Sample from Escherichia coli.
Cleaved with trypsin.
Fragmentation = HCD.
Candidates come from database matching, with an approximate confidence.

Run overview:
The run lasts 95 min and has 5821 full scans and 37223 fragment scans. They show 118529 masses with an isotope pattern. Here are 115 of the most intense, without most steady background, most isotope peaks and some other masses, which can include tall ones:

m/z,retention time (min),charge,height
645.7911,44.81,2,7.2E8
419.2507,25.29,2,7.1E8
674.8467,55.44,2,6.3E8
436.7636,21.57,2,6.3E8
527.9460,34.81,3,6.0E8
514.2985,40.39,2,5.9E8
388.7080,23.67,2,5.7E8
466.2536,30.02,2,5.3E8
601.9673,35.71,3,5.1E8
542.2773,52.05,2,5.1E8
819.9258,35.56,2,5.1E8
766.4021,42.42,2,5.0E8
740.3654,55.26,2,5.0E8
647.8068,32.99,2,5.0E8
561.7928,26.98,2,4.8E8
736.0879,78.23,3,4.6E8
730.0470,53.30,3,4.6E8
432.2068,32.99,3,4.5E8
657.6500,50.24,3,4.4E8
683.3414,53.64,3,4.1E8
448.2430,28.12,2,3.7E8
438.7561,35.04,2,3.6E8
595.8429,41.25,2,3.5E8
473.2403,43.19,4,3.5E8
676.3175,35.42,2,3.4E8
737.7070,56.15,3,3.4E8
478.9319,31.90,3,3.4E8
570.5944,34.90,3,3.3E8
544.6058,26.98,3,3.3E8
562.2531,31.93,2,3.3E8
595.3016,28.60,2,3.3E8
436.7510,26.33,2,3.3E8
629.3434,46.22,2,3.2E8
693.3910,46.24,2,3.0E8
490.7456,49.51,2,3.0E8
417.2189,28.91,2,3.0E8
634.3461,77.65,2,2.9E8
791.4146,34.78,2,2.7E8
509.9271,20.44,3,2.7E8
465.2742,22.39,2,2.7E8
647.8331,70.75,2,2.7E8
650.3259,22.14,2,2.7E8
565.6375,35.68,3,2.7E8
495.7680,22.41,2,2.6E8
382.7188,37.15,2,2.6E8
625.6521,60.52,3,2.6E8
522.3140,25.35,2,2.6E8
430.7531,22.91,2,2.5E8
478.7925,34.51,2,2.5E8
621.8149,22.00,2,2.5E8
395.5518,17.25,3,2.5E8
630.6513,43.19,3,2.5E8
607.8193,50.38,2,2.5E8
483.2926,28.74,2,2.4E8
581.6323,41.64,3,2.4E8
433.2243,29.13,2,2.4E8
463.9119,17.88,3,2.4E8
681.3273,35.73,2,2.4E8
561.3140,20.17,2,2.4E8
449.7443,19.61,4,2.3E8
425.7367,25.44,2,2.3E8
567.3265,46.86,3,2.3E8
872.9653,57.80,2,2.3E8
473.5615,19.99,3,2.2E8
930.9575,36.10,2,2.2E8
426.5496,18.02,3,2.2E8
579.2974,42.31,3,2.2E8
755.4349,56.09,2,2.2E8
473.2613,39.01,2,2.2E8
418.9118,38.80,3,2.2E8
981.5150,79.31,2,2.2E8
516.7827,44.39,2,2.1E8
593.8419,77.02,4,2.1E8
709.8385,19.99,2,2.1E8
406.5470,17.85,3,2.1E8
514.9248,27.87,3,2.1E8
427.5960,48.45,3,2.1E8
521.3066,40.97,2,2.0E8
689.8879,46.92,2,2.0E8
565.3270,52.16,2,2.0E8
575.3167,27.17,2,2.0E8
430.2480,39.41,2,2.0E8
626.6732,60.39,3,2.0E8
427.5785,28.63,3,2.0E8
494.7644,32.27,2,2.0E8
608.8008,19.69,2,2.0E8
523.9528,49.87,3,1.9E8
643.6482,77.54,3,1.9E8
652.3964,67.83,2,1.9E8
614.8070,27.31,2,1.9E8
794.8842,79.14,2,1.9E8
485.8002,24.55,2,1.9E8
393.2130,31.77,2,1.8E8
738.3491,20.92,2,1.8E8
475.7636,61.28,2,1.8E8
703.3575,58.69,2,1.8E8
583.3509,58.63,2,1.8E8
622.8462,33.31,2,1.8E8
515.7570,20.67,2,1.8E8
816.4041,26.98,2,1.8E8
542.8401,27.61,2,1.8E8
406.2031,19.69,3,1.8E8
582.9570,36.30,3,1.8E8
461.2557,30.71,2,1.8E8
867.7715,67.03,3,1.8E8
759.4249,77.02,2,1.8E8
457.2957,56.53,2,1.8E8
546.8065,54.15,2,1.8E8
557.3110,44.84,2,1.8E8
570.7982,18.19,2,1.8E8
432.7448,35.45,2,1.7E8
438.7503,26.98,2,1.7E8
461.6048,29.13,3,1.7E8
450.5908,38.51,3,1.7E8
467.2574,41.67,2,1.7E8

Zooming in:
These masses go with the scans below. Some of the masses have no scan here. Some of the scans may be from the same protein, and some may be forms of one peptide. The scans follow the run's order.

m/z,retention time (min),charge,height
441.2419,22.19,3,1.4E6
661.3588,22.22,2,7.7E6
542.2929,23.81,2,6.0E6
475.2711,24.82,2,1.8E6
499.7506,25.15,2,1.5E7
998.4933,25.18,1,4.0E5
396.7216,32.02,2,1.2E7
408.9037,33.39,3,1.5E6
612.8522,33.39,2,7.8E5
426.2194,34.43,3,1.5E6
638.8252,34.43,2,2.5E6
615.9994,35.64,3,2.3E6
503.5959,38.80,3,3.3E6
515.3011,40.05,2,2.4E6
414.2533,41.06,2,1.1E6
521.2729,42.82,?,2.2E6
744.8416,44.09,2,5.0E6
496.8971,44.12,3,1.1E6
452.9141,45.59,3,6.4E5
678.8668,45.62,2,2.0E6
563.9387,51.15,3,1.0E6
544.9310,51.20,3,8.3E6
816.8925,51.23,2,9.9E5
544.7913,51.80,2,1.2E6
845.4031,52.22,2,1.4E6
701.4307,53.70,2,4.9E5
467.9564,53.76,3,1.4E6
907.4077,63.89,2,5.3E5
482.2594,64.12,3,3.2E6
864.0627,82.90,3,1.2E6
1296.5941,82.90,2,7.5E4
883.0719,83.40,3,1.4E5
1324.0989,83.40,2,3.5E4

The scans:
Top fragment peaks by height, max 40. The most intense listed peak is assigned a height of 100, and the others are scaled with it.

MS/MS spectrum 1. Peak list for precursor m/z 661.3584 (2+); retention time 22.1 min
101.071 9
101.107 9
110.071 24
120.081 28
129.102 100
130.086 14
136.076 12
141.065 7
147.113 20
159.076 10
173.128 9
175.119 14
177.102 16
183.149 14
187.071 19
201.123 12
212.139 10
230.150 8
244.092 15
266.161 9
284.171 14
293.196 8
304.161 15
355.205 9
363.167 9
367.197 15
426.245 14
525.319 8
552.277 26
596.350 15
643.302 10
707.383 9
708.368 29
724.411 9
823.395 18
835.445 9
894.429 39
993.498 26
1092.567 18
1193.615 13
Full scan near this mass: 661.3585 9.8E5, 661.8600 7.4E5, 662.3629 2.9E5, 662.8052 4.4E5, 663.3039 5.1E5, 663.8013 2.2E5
Assignments:
- Imm-Q, 101.07
- a1, 101.11
- y1-18, 129.10
- y1-17, 130.09
- Imm-Y, 136.08
- y1, 147.11
- int(AD-28), 159.08
- int(TV-28), 173.13
- int(AD), 187.07
- int(TV), 201.12
- b2-18, 212.14
- b2, 230.15
- int(ADG), 244.09
- y3, 367.20
- y5, 552.28
- y7, 708.37
- y8, 823.40
- y9, 894.43
- y10, 993.50
- y11, 1092.57
- y12, 1193.62
Candidates:
#1 KTVVADGVGQGYK, 99%

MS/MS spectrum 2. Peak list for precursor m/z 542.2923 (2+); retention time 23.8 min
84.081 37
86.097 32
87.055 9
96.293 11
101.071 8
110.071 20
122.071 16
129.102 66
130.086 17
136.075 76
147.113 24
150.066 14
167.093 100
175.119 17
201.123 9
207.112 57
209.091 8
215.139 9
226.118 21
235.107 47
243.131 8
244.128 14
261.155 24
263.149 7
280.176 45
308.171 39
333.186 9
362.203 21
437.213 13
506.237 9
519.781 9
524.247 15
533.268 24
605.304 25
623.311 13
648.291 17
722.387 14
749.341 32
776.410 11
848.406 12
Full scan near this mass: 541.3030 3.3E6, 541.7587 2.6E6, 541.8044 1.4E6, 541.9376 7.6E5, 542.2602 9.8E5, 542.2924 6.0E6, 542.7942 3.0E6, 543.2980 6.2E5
Assignments:
- Imm-K-17, 84.08
- Imm-L/I, 86.10
- Imm-N, 87.06
- Imm-H, 110.07
- y1-18, 129.10
- y1-17, 130.09
- y1, 147.11
- a1, 167.09
- int(VT), 201.12
- int(LE-28), 215.14
- int(LE), 243.13
- y2-17, 244.13
- y2, 261.16
- a2, 280.18
- b2, 308.17
- y3, 362.20
- b3, 437.21
- b4-18, 506.24
- b4, 524.25
- b5-18, 605.30
- b5, 623.31
- b6, 722.39
- y7, 776.41
Candidates:
#1 (+57.02)-HLESVVTNK, 65%
#2 H(+57.02)LESVVTNK, 10%
#3 something unlisted, 25%
The doubt is over which residue is modified.

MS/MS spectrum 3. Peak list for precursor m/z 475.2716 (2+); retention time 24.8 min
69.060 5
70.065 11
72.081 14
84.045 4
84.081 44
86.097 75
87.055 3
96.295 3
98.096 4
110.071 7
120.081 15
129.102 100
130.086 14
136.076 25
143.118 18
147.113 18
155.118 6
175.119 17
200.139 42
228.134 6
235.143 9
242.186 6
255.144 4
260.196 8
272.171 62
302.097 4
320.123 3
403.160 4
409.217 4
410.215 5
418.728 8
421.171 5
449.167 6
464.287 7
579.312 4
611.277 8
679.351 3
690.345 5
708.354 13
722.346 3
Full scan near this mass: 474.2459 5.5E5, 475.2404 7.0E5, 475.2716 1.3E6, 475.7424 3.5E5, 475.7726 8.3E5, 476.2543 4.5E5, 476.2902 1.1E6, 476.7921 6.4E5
Assignments:
- Imm-E-18, 84.05
- Imm-K-17, 84.08
- Imm-L/I, 86.10
- Imm-F, 120.08
- y1-18, 129.10
- y1-17, 130.09
- y1, 147.11
- b2, 242.19
- y2, 260.20
- int(EN(+0.98)G), 302.10
- int(N(+0.98)GF), 320.12
- y7-17^2, 410.22
- y7^2, 418.73
- int(EN(+0.98)GF), 449.17
- y4, 464.29
- y5, 579.31
- b6, 690.35
- y6, 708.35
Candidates:
#1 LKEN(+0.98)GFIK, 99%

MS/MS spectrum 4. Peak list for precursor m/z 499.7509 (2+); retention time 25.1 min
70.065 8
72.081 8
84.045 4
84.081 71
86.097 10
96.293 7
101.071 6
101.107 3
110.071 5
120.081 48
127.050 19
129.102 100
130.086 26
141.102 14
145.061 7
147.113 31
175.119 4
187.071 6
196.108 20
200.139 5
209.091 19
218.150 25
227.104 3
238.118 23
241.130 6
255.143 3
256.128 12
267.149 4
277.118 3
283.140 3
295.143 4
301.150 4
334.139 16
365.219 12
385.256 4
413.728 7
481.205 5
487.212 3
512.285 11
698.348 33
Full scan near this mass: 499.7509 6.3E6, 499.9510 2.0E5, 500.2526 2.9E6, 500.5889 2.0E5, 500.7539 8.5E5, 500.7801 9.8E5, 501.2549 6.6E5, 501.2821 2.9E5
Assignments:
- Imm-E-18, 84.05
- Imm-K-17, 84.08
- Imm-K, 101.11
- Imm-F, 120.08
- y1-18, 129.10
- y1-17, 130.09
- a1, 145.06
- y1, 147.11
- y2-18, 200.14
- y2, 218.15
- b2-18, 283.14
- b2, 301.15
- int(GEF), 334.14
- y3, 365.22
- y7^2, 413.73
- int(GEFF), 481.21
- b4, 487.21
- y4, 512.29
- y6, 698.35
Candidates:
#1 (+57.02)-DKGEFFAK, 85%
#2 something unlisted, 15%

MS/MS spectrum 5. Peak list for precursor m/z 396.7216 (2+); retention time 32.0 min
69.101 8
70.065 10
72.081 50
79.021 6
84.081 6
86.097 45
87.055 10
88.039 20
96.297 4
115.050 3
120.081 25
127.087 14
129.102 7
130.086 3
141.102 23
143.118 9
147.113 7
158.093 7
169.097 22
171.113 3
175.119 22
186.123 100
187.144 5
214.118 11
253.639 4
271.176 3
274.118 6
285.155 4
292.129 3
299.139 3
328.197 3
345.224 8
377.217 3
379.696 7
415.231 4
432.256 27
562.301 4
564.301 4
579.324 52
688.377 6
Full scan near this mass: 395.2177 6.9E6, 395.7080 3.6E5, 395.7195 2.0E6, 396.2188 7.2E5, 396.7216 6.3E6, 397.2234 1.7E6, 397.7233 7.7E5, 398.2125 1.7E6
Assignments:
- Imm-V, 72.08
- Imm-L/I, 86.10
- a1, 87.06
- Imm-F, 120.08
- int(GI-28), 143.12
- y1-17, 158.09
- int(GI), 171.11
- y1, 175.12
- a2, 186.12
- b2, 214.12
- y2-17, 271.18
- int(FSG-18), 274.12
- int(FSG), 292.13
- y3-17, 328.20
- y3, 345.22
- y4-17, 415.23
- y4, 432.26
- y5-17, 562.30
- y5, 579.32
Candidates:
#1 NVFSGIR, 99%

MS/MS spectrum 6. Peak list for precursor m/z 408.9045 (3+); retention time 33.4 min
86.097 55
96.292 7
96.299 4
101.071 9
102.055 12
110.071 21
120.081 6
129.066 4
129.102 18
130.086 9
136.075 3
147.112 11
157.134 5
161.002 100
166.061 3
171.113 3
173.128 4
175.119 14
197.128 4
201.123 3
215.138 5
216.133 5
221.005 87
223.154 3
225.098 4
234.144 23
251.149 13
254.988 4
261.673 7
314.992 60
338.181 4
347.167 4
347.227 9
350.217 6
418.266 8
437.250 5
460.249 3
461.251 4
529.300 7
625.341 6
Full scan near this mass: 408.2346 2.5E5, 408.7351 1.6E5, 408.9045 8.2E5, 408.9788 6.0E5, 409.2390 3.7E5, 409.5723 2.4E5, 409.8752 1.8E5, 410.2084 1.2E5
Assignments:
- Imm-L/I, 86.10
- Imm-Q, 101.07
- Imm-E, 102.06
- Imm-H, 110.07
- y1-18, 129.10
- y1-17, 130.09
- y1, 147.11
- y4-17^2, 201.12
- y2-18, 216.13
- y2, 234.14
- int(LHS), 338.18
- y3, 347.23
- b3, 350.22
- y4, 418.27
- b4, 437.25
- y5-17, 529.30
Candidates:
#1 VLHSLEQALSK, 99%

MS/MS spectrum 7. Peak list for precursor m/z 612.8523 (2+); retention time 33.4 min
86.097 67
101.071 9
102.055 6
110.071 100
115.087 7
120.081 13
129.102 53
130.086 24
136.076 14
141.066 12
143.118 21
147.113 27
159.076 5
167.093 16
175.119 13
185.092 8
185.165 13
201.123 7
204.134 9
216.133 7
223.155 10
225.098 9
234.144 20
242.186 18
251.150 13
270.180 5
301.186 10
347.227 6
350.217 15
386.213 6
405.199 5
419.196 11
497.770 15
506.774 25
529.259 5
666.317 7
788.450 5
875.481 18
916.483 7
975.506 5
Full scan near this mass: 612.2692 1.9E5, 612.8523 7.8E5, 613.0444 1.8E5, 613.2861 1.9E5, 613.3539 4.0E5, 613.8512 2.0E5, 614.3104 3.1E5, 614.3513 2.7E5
The same neutral mass as scan 6, in a different charge state and at about the same time. Shared peaks include that scan's b3, y1, y2 and y3.
Assignments:
- Imm-L/I, 86.10
- Imm-Q, 101.07
- Imm-E, 102.06
- Imm-H, 110.07
- y1-18, 129.10
- y1-17, 130.09
- y1, 147.11
- a2, 185.17
- int(SL), 201.12
- y2-18, 216.13
- int(LH-28), 223.16
- int(HS), 225.10
- y2, 234.14
- int(LH), 251.15
- y3, 347.23
- b3, 350.22
- y7-17^2, 386.21
- y9-18^2, 497.77
- y9^2, 506.77
- y7, 788.45
- y8, 875.48
Candidates:
#1 VLHSLEQALSK, 99%

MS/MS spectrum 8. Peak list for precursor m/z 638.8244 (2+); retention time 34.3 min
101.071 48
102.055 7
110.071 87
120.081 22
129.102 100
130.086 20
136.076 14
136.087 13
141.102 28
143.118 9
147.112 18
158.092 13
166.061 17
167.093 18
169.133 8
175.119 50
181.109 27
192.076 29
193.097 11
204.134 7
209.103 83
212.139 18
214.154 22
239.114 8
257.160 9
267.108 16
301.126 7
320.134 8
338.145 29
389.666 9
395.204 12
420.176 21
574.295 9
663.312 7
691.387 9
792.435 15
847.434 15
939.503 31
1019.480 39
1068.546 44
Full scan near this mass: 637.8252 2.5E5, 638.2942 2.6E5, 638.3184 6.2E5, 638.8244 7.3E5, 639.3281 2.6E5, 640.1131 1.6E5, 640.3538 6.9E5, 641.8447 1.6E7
Assignments:
- Imm-Q, 101.07
- Imm-E, 102.06
- Imm-H, 110.07
- Imm-F, 120.08
- y1-17, 158.09
- y1, 175.12
- a2, 181.11
- b2, 209.10
- int(HE-28), 239.11
- int(HE), 267.11
- b3-18, 320.13
- b3, 338.15
- y5, 691.39
- y6, 792.44
- y7, 939.50
- y8, 1068.55
Candidates:
#1 AHEFTFQQLR, 99%

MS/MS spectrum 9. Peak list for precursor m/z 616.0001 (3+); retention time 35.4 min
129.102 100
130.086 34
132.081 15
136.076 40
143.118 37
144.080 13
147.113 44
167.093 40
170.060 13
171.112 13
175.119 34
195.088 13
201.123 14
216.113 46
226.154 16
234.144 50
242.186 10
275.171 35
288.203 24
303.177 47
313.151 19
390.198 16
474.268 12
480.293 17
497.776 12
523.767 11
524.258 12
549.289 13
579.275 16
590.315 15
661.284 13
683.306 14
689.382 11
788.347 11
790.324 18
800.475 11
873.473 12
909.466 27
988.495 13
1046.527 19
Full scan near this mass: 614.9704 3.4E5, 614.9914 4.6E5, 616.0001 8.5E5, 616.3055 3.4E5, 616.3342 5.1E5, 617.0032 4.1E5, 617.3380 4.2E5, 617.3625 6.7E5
Assignments:
- y1-18, 129.10
- y1-17, 130.09
- Imm-Y, 136.08
- y1, 147.11
- y2-17, 201.12
- b2, 226.15
- y3, 275.17
- int(PTN), 313.15
- y4, 390.20
- int(NLFV), 474.27
- b9^2, 497.78
- y10^2, 523.77
- y6, 590.32
- y7, 689.38
- y9, 909.47
- y10, 1046.53
Candidates:
#1 KPTNLFVHGYVTVN(+0.98)GAK, 99%

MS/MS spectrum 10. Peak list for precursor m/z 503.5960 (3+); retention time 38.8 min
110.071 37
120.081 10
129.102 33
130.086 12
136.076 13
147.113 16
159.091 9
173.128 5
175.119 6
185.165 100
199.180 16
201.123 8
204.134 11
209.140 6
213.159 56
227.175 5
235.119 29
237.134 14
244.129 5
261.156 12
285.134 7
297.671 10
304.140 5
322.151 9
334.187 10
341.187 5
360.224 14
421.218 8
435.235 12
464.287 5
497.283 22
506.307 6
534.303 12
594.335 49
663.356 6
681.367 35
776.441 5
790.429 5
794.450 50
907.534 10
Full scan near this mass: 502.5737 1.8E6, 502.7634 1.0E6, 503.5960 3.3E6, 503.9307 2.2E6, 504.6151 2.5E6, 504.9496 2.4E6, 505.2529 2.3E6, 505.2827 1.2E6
Assignments:
- Imm-H, 110.07
- Imm-F, 120.08
- y1-18, 129.10
- y1-17, 130.09
- Imm-Y, 136.08
- y1, 147.11
- y2, 204.13
- b2, 244.13
- y4, 464.29
Candidates:
#1 KDSTAELYHFIGK, 90%

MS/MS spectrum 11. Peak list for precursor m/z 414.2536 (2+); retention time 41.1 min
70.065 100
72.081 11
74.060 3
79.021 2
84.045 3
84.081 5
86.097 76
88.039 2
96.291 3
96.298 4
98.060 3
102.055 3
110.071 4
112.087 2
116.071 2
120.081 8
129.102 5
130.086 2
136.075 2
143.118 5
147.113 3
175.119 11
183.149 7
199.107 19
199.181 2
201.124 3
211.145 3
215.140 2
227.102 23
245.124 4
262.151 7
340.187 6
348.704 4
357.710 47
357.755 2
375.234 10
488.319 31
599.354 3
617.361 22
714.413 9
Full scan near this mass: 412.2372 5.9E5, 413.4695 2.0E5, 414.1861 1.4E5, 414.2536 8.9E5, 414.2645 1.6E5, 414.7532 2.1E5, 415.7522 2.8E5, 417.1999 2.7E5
Assignments:
- Imm-P, 70.07
- Imm-E-18, 84.05
- Imm-L/I, 86.10
- Imm-E, 102.06
- Imm-R-17, 112.09
- y1, 175.12
- a2, 183.15
- int(PE-28), 199.11
- int(LS), 201.12
- b2, 211.15
- int(PE), 227.10
- y2-17, 245.12
- y2, 262.15
- b3, 340.19
- y6-18^2, 348.70
- y6^2, 357.71
- y3, 375.23
- y4, 488.32
- y5-18, 599.35
- y5, 617.36
- y6, 714.41
Candidates:
#1 LPELLSR, 99%

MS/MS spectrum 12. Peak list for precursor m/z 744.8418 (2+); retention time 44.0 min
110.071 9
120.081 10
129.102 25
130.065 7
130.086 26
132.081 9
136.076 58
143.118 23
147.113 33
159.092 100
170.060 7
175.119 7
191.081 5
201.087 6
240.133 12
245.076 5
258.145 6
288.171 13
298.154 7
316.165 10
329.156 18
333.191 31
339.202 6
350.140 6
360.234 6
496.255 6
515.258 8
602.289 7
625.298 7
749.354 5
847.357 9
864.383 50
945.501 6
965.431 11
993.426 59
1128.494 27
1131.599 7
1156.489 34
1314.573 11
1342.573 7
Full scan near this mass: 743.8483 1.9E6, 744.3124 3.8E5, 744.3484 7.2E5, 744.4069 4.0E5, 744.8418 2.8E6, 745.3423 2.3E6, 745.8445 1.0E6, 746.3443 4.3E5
Assignments:
- Imm-F, 120.08
- y1-18, 129.10
- y1-17, 130.09
- Imm-Y, 136.08
- y1, 147.11
- Imm-W, 159.09
- int(DE), 245.08
- y2-17, 316.17
- b3, 329.16
- y2, 333.19
- y3, 496.26
- b5, 515.26
- b6, 602.29
- y4, 625.30
- b7, 749.35
- b8-17, 847.36
- b8, 864.38
- a9, 965.43
- b9, 993.43
- a10, 1128.49
- b10, 1156.49
- y11-18, 1314.57
- b11, 1342.57
Candidates:
#1 RGDSVSFDEYWK, 99%

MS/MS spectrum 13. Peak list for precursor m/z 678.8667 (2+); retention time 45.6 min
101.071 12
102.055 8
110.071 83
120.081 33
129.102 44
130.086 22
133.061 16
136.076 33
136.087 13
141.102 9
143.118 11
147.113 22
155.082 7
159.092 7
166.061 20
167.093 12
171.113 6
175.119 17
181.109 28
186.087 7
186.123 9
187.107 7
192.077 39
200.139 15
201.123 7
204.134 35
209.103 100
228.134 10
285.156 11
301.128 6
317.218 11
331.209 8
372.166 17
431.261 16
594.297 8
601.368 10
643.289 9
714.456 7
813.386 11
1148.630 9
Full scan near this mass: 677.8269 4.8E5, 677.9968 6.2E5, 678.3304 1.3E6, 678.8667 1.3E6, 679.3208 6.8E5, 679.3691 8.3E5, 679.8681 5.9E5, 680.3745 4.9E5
Assignments:
- Imm-H, 110.07
- y1-18, 129.10
- y1-17, 130.09
- Imm-Y, 136.08
- int(LG-28), 143.12
- y1, 147.11
- int(LG), 171.11
- a2, 181.11
- y2-18, 186.12
- y2-17, 187.11
- int(IN-28), 200.14
- y2, 204.13
- b2, 209.10
- int(IN), 228.13
- int(GIN), 285.16
- int(HY), 301.13
- y3, 317.22
- b3, 372.17
- y4, 431.26
- y6, 601.37
- b6, 643.29
- y7, 714.46
- b8, 813.39
- y11, 1148.63
Candidates:
#1 AHYDGVLGINIGK, 99%

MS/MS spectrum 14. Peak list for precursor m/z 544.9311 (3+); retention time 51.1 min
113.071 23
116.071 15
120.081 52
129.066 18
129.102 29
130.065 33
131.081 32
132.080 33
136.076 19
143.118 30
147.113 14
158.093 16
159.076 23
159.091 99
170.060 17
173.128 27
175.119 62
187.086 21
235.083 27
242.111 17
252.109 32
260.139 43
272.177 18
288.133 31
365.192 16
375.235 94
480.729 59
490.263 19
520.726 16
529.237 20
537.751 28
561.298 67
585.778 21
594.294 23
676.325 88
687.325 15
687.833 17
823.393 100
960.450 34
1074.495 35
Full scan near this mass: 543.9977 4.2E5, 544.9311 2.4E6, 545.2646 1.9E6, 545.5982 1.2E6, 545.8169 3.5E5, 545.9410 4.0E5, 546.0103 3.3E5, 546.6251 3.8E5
Assignments:
- Imm-F, 120.08
- a2, 131.08
- y1-17, 158.09
- b2, 159.08
- Imm-W, 159.09
- y1, 175.12
- b3-18, 242.11
- int(NH), 252.11
- int(TW-28), 260.14
- int(TW), 288.13
- int(LNH), 365.19
- y3, 375.24
- y8^2, 480.73
- y4, 490.26
- y9-17^2, 529.24
- y9^2, 537.75
- y5, 561.30
- y10-17^2, 585.78
- y10^2, 594.29
- y6, 676.33
- y7, 823.39
- y8, 960.45
- y9, 1074.50
Candidates:
#1 ASTWLNHFDADSLR, 99%

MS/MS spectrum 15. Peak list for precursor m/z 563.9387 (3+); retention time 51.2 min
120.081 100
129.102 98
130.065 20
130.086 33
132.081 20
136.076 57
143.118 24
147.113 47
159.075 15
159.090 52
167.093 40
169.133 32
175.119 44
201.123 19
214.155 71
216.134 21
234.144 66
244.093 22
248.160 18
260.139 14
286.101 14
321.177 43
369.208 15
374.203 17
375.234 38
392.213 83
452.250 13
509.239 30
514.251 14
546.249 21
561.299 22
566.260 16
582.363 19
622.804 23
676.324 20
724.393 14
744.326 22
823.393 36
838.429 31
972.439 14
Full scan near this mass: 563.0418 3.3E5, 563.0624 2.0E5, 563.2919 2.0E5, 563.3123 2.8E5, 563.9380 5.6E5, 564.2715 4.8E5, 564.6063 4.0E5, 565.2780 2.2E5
Compared with scan 14, this peptide measures about 57.02 Da heavier. Recurring here: scan 14's b2, y1, y3, y5, y6 and y7. Shifted by that mass, divided by the ion's charge: scan 14's y8^2 to 509.24, y9^2 to 566.26, y10^2 to 622.80.
Assignments:
- Imm-F, 120.08
- b2, 159.08
- Imm-W, 159.09
- y1, 175.12
- y3, 375.23
- y8^2, 509.24
- y5, 561.30
- y9^2, 566.26
- y10^2, 622.80
- y6, 676.32
- y7, 823.39
Candidates:
#1 ASTWLNH(+57.02)FDADSLR, 90%

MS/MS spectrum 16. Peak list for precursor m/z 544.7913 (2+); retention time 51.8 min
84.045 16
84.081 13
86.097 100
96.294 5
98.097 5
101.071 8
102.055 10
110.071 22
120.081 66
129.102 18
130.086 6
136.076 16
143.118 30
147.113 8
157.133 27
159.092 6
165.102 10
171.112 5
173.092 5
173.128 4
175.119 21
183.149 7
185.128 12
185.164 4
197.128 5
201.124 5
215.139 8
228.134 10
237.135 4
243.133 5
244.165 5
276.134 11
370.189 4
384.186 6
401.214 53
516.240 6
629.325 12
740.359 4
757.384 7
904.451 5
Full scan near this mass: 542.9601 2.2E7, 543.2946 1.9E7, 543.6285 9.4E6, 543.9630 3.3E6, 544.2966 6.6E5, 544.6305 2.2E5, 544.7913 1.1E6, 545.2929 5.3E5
Assignments:
- Imm-E-18, 84.05
- Imm-L/I, 86.10
- Imm-Q, 101.07
- Imm-E, 102.06
- Imm-F, 120.08
- a2, 157.13
- y1, 175.12
- b2, 185.13
- int(FQ), 276.13
- y6-18^2, 370.19
- y3-17, 384.19
- y3, 401.21
- y4, 516.24
- y5, 629.33
- y6-17, 740.36
- y6, 757.38
- y7, 904.45
Candidates:
#1 ALFQLDPER, 99%

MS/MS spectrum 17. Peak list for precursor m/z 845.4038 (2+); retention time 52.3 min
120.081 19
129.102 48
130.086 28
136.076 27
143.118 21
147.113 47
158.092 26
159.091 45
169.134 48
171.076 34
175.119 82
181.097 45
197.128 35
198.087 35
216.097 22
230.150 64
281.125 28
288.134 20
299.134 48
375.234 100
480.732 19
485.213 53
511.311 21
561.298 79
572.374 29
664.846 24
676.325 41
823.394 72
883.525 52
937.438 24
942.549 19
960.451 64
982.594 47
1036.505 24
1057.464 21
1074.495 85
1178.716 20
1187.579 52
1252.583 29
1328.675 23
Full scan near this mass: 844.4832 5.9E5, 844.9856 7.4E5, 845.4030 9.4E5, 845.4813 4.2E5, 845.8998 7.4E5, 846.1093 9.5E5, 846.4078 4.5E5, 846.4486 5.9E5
The same neutral mass as scan 15, in a different charge state. A modification may sit on another residue here, which would move the fragments between the two sites. The peaks in common include that scan's y1, y3, y5, y6 and y7.
Assignments:
- Imm-F, 120.08
- y1-17, 158.09
- Imm-W, 159.09
- y1, 175.12
- b2-18, 198.09
- b2, 216.10
- int(TW), 288.13
- b3-18, 299.13
- y3, 375.23
- y8^2, 480.73
- b4-18, 485.21
- y5, 561.30
- y6, 676.33
- y7, 823.39
- y8, 960.45
- y9-17, 1057.46
- y9, 1074.50
- y10, 1187.58
Candidates:
#1 (+57.02)-ASTWLNHFDADSLR, 70%
#2 something unlisted, 30%

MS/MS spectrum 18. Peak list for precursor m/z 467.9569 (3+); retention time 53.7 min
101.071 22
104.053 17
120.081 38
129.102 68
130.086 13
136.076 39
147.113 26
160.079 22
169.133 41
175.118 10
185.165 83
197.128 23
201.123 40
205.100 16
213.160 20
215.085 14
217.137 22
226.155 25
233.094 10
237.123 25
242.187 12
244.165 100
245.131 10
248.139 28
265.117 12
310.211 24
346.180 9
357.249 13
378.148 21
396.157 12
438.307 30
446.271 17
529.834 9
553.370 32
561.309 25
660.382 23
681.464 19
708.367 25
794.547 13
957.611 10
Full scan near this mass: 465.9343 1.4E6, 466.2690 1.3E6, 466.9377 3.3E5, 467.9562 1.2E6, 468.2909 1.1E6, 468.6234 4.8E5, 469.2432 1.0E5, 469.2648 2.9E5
Assignments:
- Imm-M, 104.05
- y1-18, 129.10
- y1-17, 130.09
- Imm-Y, 136.08
- y1, 147.11
- a2, 185.17
- b2, 213.16
- y2-18, 226.16
- y2, 244.17
- int(PVL), 310.21
- int(LMT), 346.18
- y3, 357.25
- int(MTY-18), 378.15
- int(MTY), 396.16
- y4-18, 438.31
- y9^2, 529.83
- y5, 553.37
- y6, 681.46
- y7, 794.55
- y8, 957.61
Candidates:
#1 VLMTYLKPVLPK, 99%

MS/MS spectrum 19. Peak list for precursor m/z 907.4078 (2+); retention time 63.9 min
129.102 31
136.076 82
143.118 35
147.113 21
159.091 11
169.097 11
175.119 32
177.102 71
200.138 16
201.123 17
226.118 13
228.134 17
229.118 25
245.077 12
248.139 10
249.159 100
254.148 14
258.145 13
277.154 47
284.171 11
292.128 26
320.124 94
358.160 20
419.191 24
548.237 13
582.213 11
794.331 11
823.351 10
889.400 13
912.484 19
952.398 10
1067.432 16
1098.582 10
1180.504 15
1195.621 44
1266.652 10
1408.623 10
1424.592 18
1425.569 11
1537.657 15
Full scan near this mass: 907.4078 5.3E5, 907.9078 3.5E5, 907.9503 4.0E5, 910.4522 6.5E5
Assignments:
- Imm-Y, 136.08
- y1, 175.12
- a2, 249.16
- b2, 277.15
- int(IDE), 358.16
- y5, 952.40
- y6, 1067.43
- y7, 1180.50
- y9, 1424.59
- y10, 1537.66
Candidates:
#1 YIIDELDQIC(+305.07)QR, 85%
#2 something unlisted, 15%

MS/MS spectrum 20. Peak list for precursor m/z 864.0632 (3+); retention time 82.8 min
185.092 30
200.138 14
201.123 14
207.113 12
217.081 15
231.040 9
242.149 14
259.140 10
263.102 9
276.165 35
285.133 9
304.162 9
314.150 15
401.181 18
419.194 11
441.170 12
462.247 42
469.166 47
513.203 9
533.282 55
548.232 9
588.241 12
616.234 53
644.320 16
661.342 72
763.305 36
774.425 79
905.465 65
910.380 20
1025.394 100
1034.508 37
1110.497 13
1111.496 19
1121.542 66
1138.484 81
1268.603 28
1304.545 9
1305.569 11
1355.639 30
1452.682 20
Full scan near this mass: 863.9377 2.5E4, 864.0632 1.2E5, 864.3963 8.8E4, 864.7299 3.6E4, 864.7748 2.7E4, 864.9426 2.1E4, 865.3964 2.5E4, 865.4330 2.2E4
Assignments:
- int(PS), 185.09
- int(SE), 217.08
- int(LQ), 242.15
- y2-17, 259.14
- int(FD), 263.10
- y2, 276.17
- int(HF), 285.13
- int(PSFS), 419.19
- a4, 441.17
- y3, 462.25
- b4, 469.17
- b8^2, 513.20
- y4, 533.28
- int(PSFSE), 548.23
- a5, 588.24
- b5, 616.23
- y5-17, 644.32
- y5, 661.34
- b6, 763.31
- y6, 774.43
- y7, 905.47
- b7, 910.38
- b8, 1025.39
- y8, 1034.51
- y9, 1121.54
- b9, 1138.48
- y10, 1268.60
- b11-18, 1304.55
- y11, 1355.64
- y12, 1452.68
Candidates:
#1 DSEHFFFDLPSFSEMLQAWTR, 99%

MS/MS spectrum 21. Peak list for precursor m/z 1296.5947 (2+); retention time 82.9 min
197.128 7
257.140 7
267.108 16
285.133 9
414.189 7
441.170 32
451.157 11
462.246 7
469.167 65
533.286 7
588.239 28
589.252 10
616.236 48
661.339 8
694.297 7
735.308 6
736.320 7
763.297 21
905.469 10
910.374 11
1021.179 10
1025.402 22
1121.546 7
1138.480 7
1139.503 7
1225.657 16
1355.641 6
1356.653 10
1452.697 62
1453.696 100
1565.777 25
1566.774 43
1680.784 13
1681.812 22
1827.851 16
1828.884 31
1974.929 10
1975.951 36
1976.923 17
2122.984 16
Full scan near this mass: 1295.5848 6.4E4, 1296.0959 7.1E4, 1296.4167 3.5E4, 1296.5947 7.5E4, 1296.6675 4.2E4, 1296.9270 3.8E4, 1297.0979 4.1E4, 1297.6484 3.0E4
Assignments:
- int(HF-28), 257.14
- int(EH), 267.11
- int(HF), 285.13
- a4, 441.17
- b4-18, 451.16
- y3, 462.25
- b4, 469.17
- y4, 533.29
- a5, 588.24
- b5, 616.24
- y5, 661.34
- b12^2, 735.31
- b6, 763.30
- y7, 905.47
- b7, 910.37
- b8, 1025.40
- y9, 1121.55
- b9, 1138.48
- y11, 1355.64
- y11+i, 1356.65
- y12, 1452.70
- y12+i, 1453.70
- y13, 1565.78
- y13+i, 1566.77
- y14, 1680.78
- y15, 1827.85
- y16, 1974.93
Candidates:
#1 DSEHFFFDLPSFSEMLQAWTR at M+2, 99%

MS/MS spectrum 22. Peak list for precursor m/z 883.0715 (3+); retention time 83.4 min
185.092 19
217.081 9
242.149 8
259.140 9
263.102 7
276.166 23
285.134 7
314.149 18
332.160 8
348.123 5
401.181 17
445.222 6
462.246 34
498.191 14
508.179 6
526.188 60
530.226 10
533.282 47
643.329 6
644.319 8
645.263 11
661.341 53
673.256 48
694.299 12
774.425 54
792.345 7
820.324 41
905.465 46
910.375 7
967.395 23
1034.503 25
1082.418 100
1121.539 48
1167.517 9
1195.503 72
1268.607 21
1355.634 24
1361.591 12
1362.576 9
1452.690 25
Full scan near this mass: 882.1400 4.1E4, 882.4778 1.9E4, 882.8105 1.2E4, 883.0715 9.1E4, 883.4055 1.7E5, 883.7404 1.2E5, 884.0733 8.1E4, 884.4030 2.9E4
Against scan 20, the neutral mass is about 57.02 Da heavier. Recurring here: scan 20's y5, y6, y7, y8, y9, y10, y11 and y12. Shifted by that mass: that scan's b4 to 526.19, b5 to 673.26, b6 to 820.32, b7 to 967.40, b8 to 1082.42.
Assignments:
- int(PS), 185.09
- int(SE), 217.08
- int(LQ), 242.15
- y2-17, 259.14
- int(FD), 263.10
- y2, 276.17
- int(HF), 285.13
- int(PSF-18), 314.15
- int(PSF), 332.16
- int(SEM), 348.12
- y3-17, 445.22
- y3, 462.25
- a4, 498.19
- b4-18, 508.18
- b4, 526.19
- y4, 533.28
- y5-18, 643.33
- y5-17, 644.32
- a5, 645.26
- y5, 661.34
- b5, 673.26
- y6, 774.43
- b6, 820.32
- y7, 905.47
- b7, 967.40
- y8, 1034.50
- b8, 1082.42
- y9, 1121.54
- b9, 1195.50
- y10, 1268.61
- y11, 1355.63
- y12, 1452.69
Candidates:
#1 (+57.02)-DSEHFFFDLPSFSEMLQAWTR, 50%
#2 DSEH(+57.02)FFFDLPSFSEMLQAWTR, 15%
#3 something unlisted, 35%
The doubt is over which residue is modified.

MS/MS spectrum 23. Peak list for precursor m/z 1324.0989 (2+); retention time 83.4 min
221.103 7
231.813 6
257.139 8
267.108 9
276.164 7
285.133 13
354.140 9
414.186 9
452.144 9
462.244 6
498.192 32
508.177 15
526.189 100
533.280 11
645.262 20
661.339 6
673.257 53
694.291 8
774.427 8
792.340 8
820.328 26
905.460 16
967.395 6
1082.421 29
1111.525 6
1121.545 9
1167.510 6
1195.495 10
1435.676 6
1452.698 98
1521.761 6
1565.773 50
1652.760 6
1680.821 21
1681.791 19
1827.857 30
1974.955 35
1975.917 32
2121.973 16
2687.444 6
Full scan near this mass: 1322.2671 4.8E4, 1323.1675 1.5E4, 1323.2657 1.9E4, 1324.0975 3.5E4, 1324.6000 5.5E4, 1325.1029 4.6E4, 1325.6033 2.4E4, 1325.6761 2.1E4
Compared with scan 20, this peptide measures about 57.02 Da heavier. Shared peaks include that scan's y2, y3, y4, y5, y6, y7, y9 and y12. Moved by the same mass: scan 20's b4 to 526.19, b5 to 673.26, b6 to 820.33, b7 to 967.40, b8 to 1082.42.
Assignments:
- int(HF-28), 257.14
- int(EH), 267.11
- y2, 276.16
- int(HF), 285.13
- int(SEH), 354.14
- y3, 462.24
- a4, 498.19
- b4-18, 508.18
- b4, 526.19
- y4, 533.28
- a5, 645.26
- y5, 661.34
- b5, 673.26
- y6, 774.43
- b6, 820.33
- y7, 905.46
- b7, 967.40
- b8, 1082.42
- y9, 1121.55
- a9, 1167.51
- b9, 1195.50
- y12-17, 1435.68
- y12, 1452.70
- y13, 1565.77
- y14, 1680.82
- y15, 1827.86
- y16, 1974.96
- y17, 2121.97
Candidates:
#1 (+57.02)-DSEHFFFDLPSFSEMLQAWTR, 65%
#2 DSEH(+57.02)FFFDLPSFSEMLQAWTR, 10%
#3 something unlisted, 25%
The doubt is over which residue is modified.

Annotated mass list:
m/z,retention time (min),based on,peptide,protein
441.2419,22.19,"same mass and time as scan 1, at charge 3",KTVVADGVGQGYK,yaeH
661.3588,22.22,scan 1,KTVVADGVGQGYK,yaeH
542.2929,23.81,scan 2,(+57.02)-HLESVVTNK (uncertain),"yaeH, if the peptide is right"
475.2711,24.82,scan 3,LKEN(+0.98)GFIK,metG
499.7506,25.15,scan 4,(+57.02)-DKGEFFAK,yaeH
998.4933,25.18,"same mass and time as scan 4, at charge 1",(+57.02)-DKGEFFAK,yaeH
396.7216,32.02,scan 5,NVFSGIR,metG
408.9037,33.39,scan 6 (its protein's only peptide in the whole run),VLHSLEQALSK,rng (rests on one peptide)
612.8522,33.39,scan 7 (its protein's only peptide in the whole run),VLHSLEQALSK,rng (rests on one peptide)
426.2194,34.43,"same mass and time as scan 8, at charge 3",AHEFTFQQLR,pyrD
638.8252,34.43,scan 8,AHEFTFQQLR,pyrD
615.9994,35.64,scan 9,KPTNLFVHGYVTVN(+0.98)GAK,metG
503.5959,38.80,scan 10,KDSTAELYHFIGK,metG
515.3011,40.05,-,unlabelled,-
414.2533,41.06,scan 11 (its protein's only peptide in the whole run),LPELLSR,Integrase (Q8XCS1) (rests on one peptide)
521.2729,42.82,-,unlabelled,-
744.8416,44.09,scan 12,RGDSVSFDEYWK,metG
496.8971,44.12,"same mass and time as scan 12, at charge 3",RGDSVSFDEYWK,metG
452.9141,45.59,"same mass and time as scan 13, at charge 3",AHYDGVLGINIGK,pyrD
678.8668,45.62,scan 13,AHYDGVLGINIGK,pyrD
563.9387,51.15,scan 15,ASTWLNH(+57.02)FDADSLR,metG
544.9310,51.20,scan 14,ASTWLNHFDADSLR,metG
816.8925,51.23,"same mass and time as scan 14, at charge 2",ASTWLNHFDADSLR,metG
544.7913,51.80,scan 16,ALFQLDPER,pyrD
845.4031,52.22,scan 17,(+57.02)-ASTWLNHFDADSLR (uncertain),"metG, if the peptide is right"
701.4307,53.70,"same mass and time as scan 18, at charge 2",VLMTYLKPVLPK,metG
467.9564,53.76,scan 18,VLMTYLKPVLPK,metG
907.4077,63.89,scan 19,YIIDELDQIC(+305.07)QR,yaeH
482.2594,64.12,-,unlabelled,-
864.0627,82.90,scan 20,DSEHFFFDLPSFSEMLQAWTR,metG
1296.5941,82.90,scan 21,DSEHFFFDLPSFSEMLQAWTR at M+2,metG
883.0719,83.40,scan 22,(+57.02)-DSEHFFFDLPSFSEMLQAWTR (uncertain),"metG, if the peptide is right"
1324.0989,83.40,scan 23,(+57.02)-DSEHFFFDLPSFSEMLQAWTR (uncertain),"metG, if the peptide is right"

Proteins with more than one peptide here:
- Scans 1, 4 and 19: 3 peptides of UPF0325 protein YaeH (yaeH, P62769). These scans cover residues 37-44, 55-67 and 78-89 of its 128 residues. Scan 2 may belong here too.
- Scans 3, 5, 9, 10, 12, 14, 15, 18, 20 and 21: 8 peptides of Methionine--tRNA ligase (metG, Q8X7E7). These scans cover residues 114-121, 187-207, 272-296, 317-333, 344-357, 487-498 and 611-617 of its 677 residues. Scans 17, 22 and 23 may belong here too.
- Scans 8, 13 and 16: 3 peptides of Dihydroorotate dehydrogenase (quinone) (pyrD, P0A7E2). These scans cover residues 9-27 and 130-142 of its 336 residues.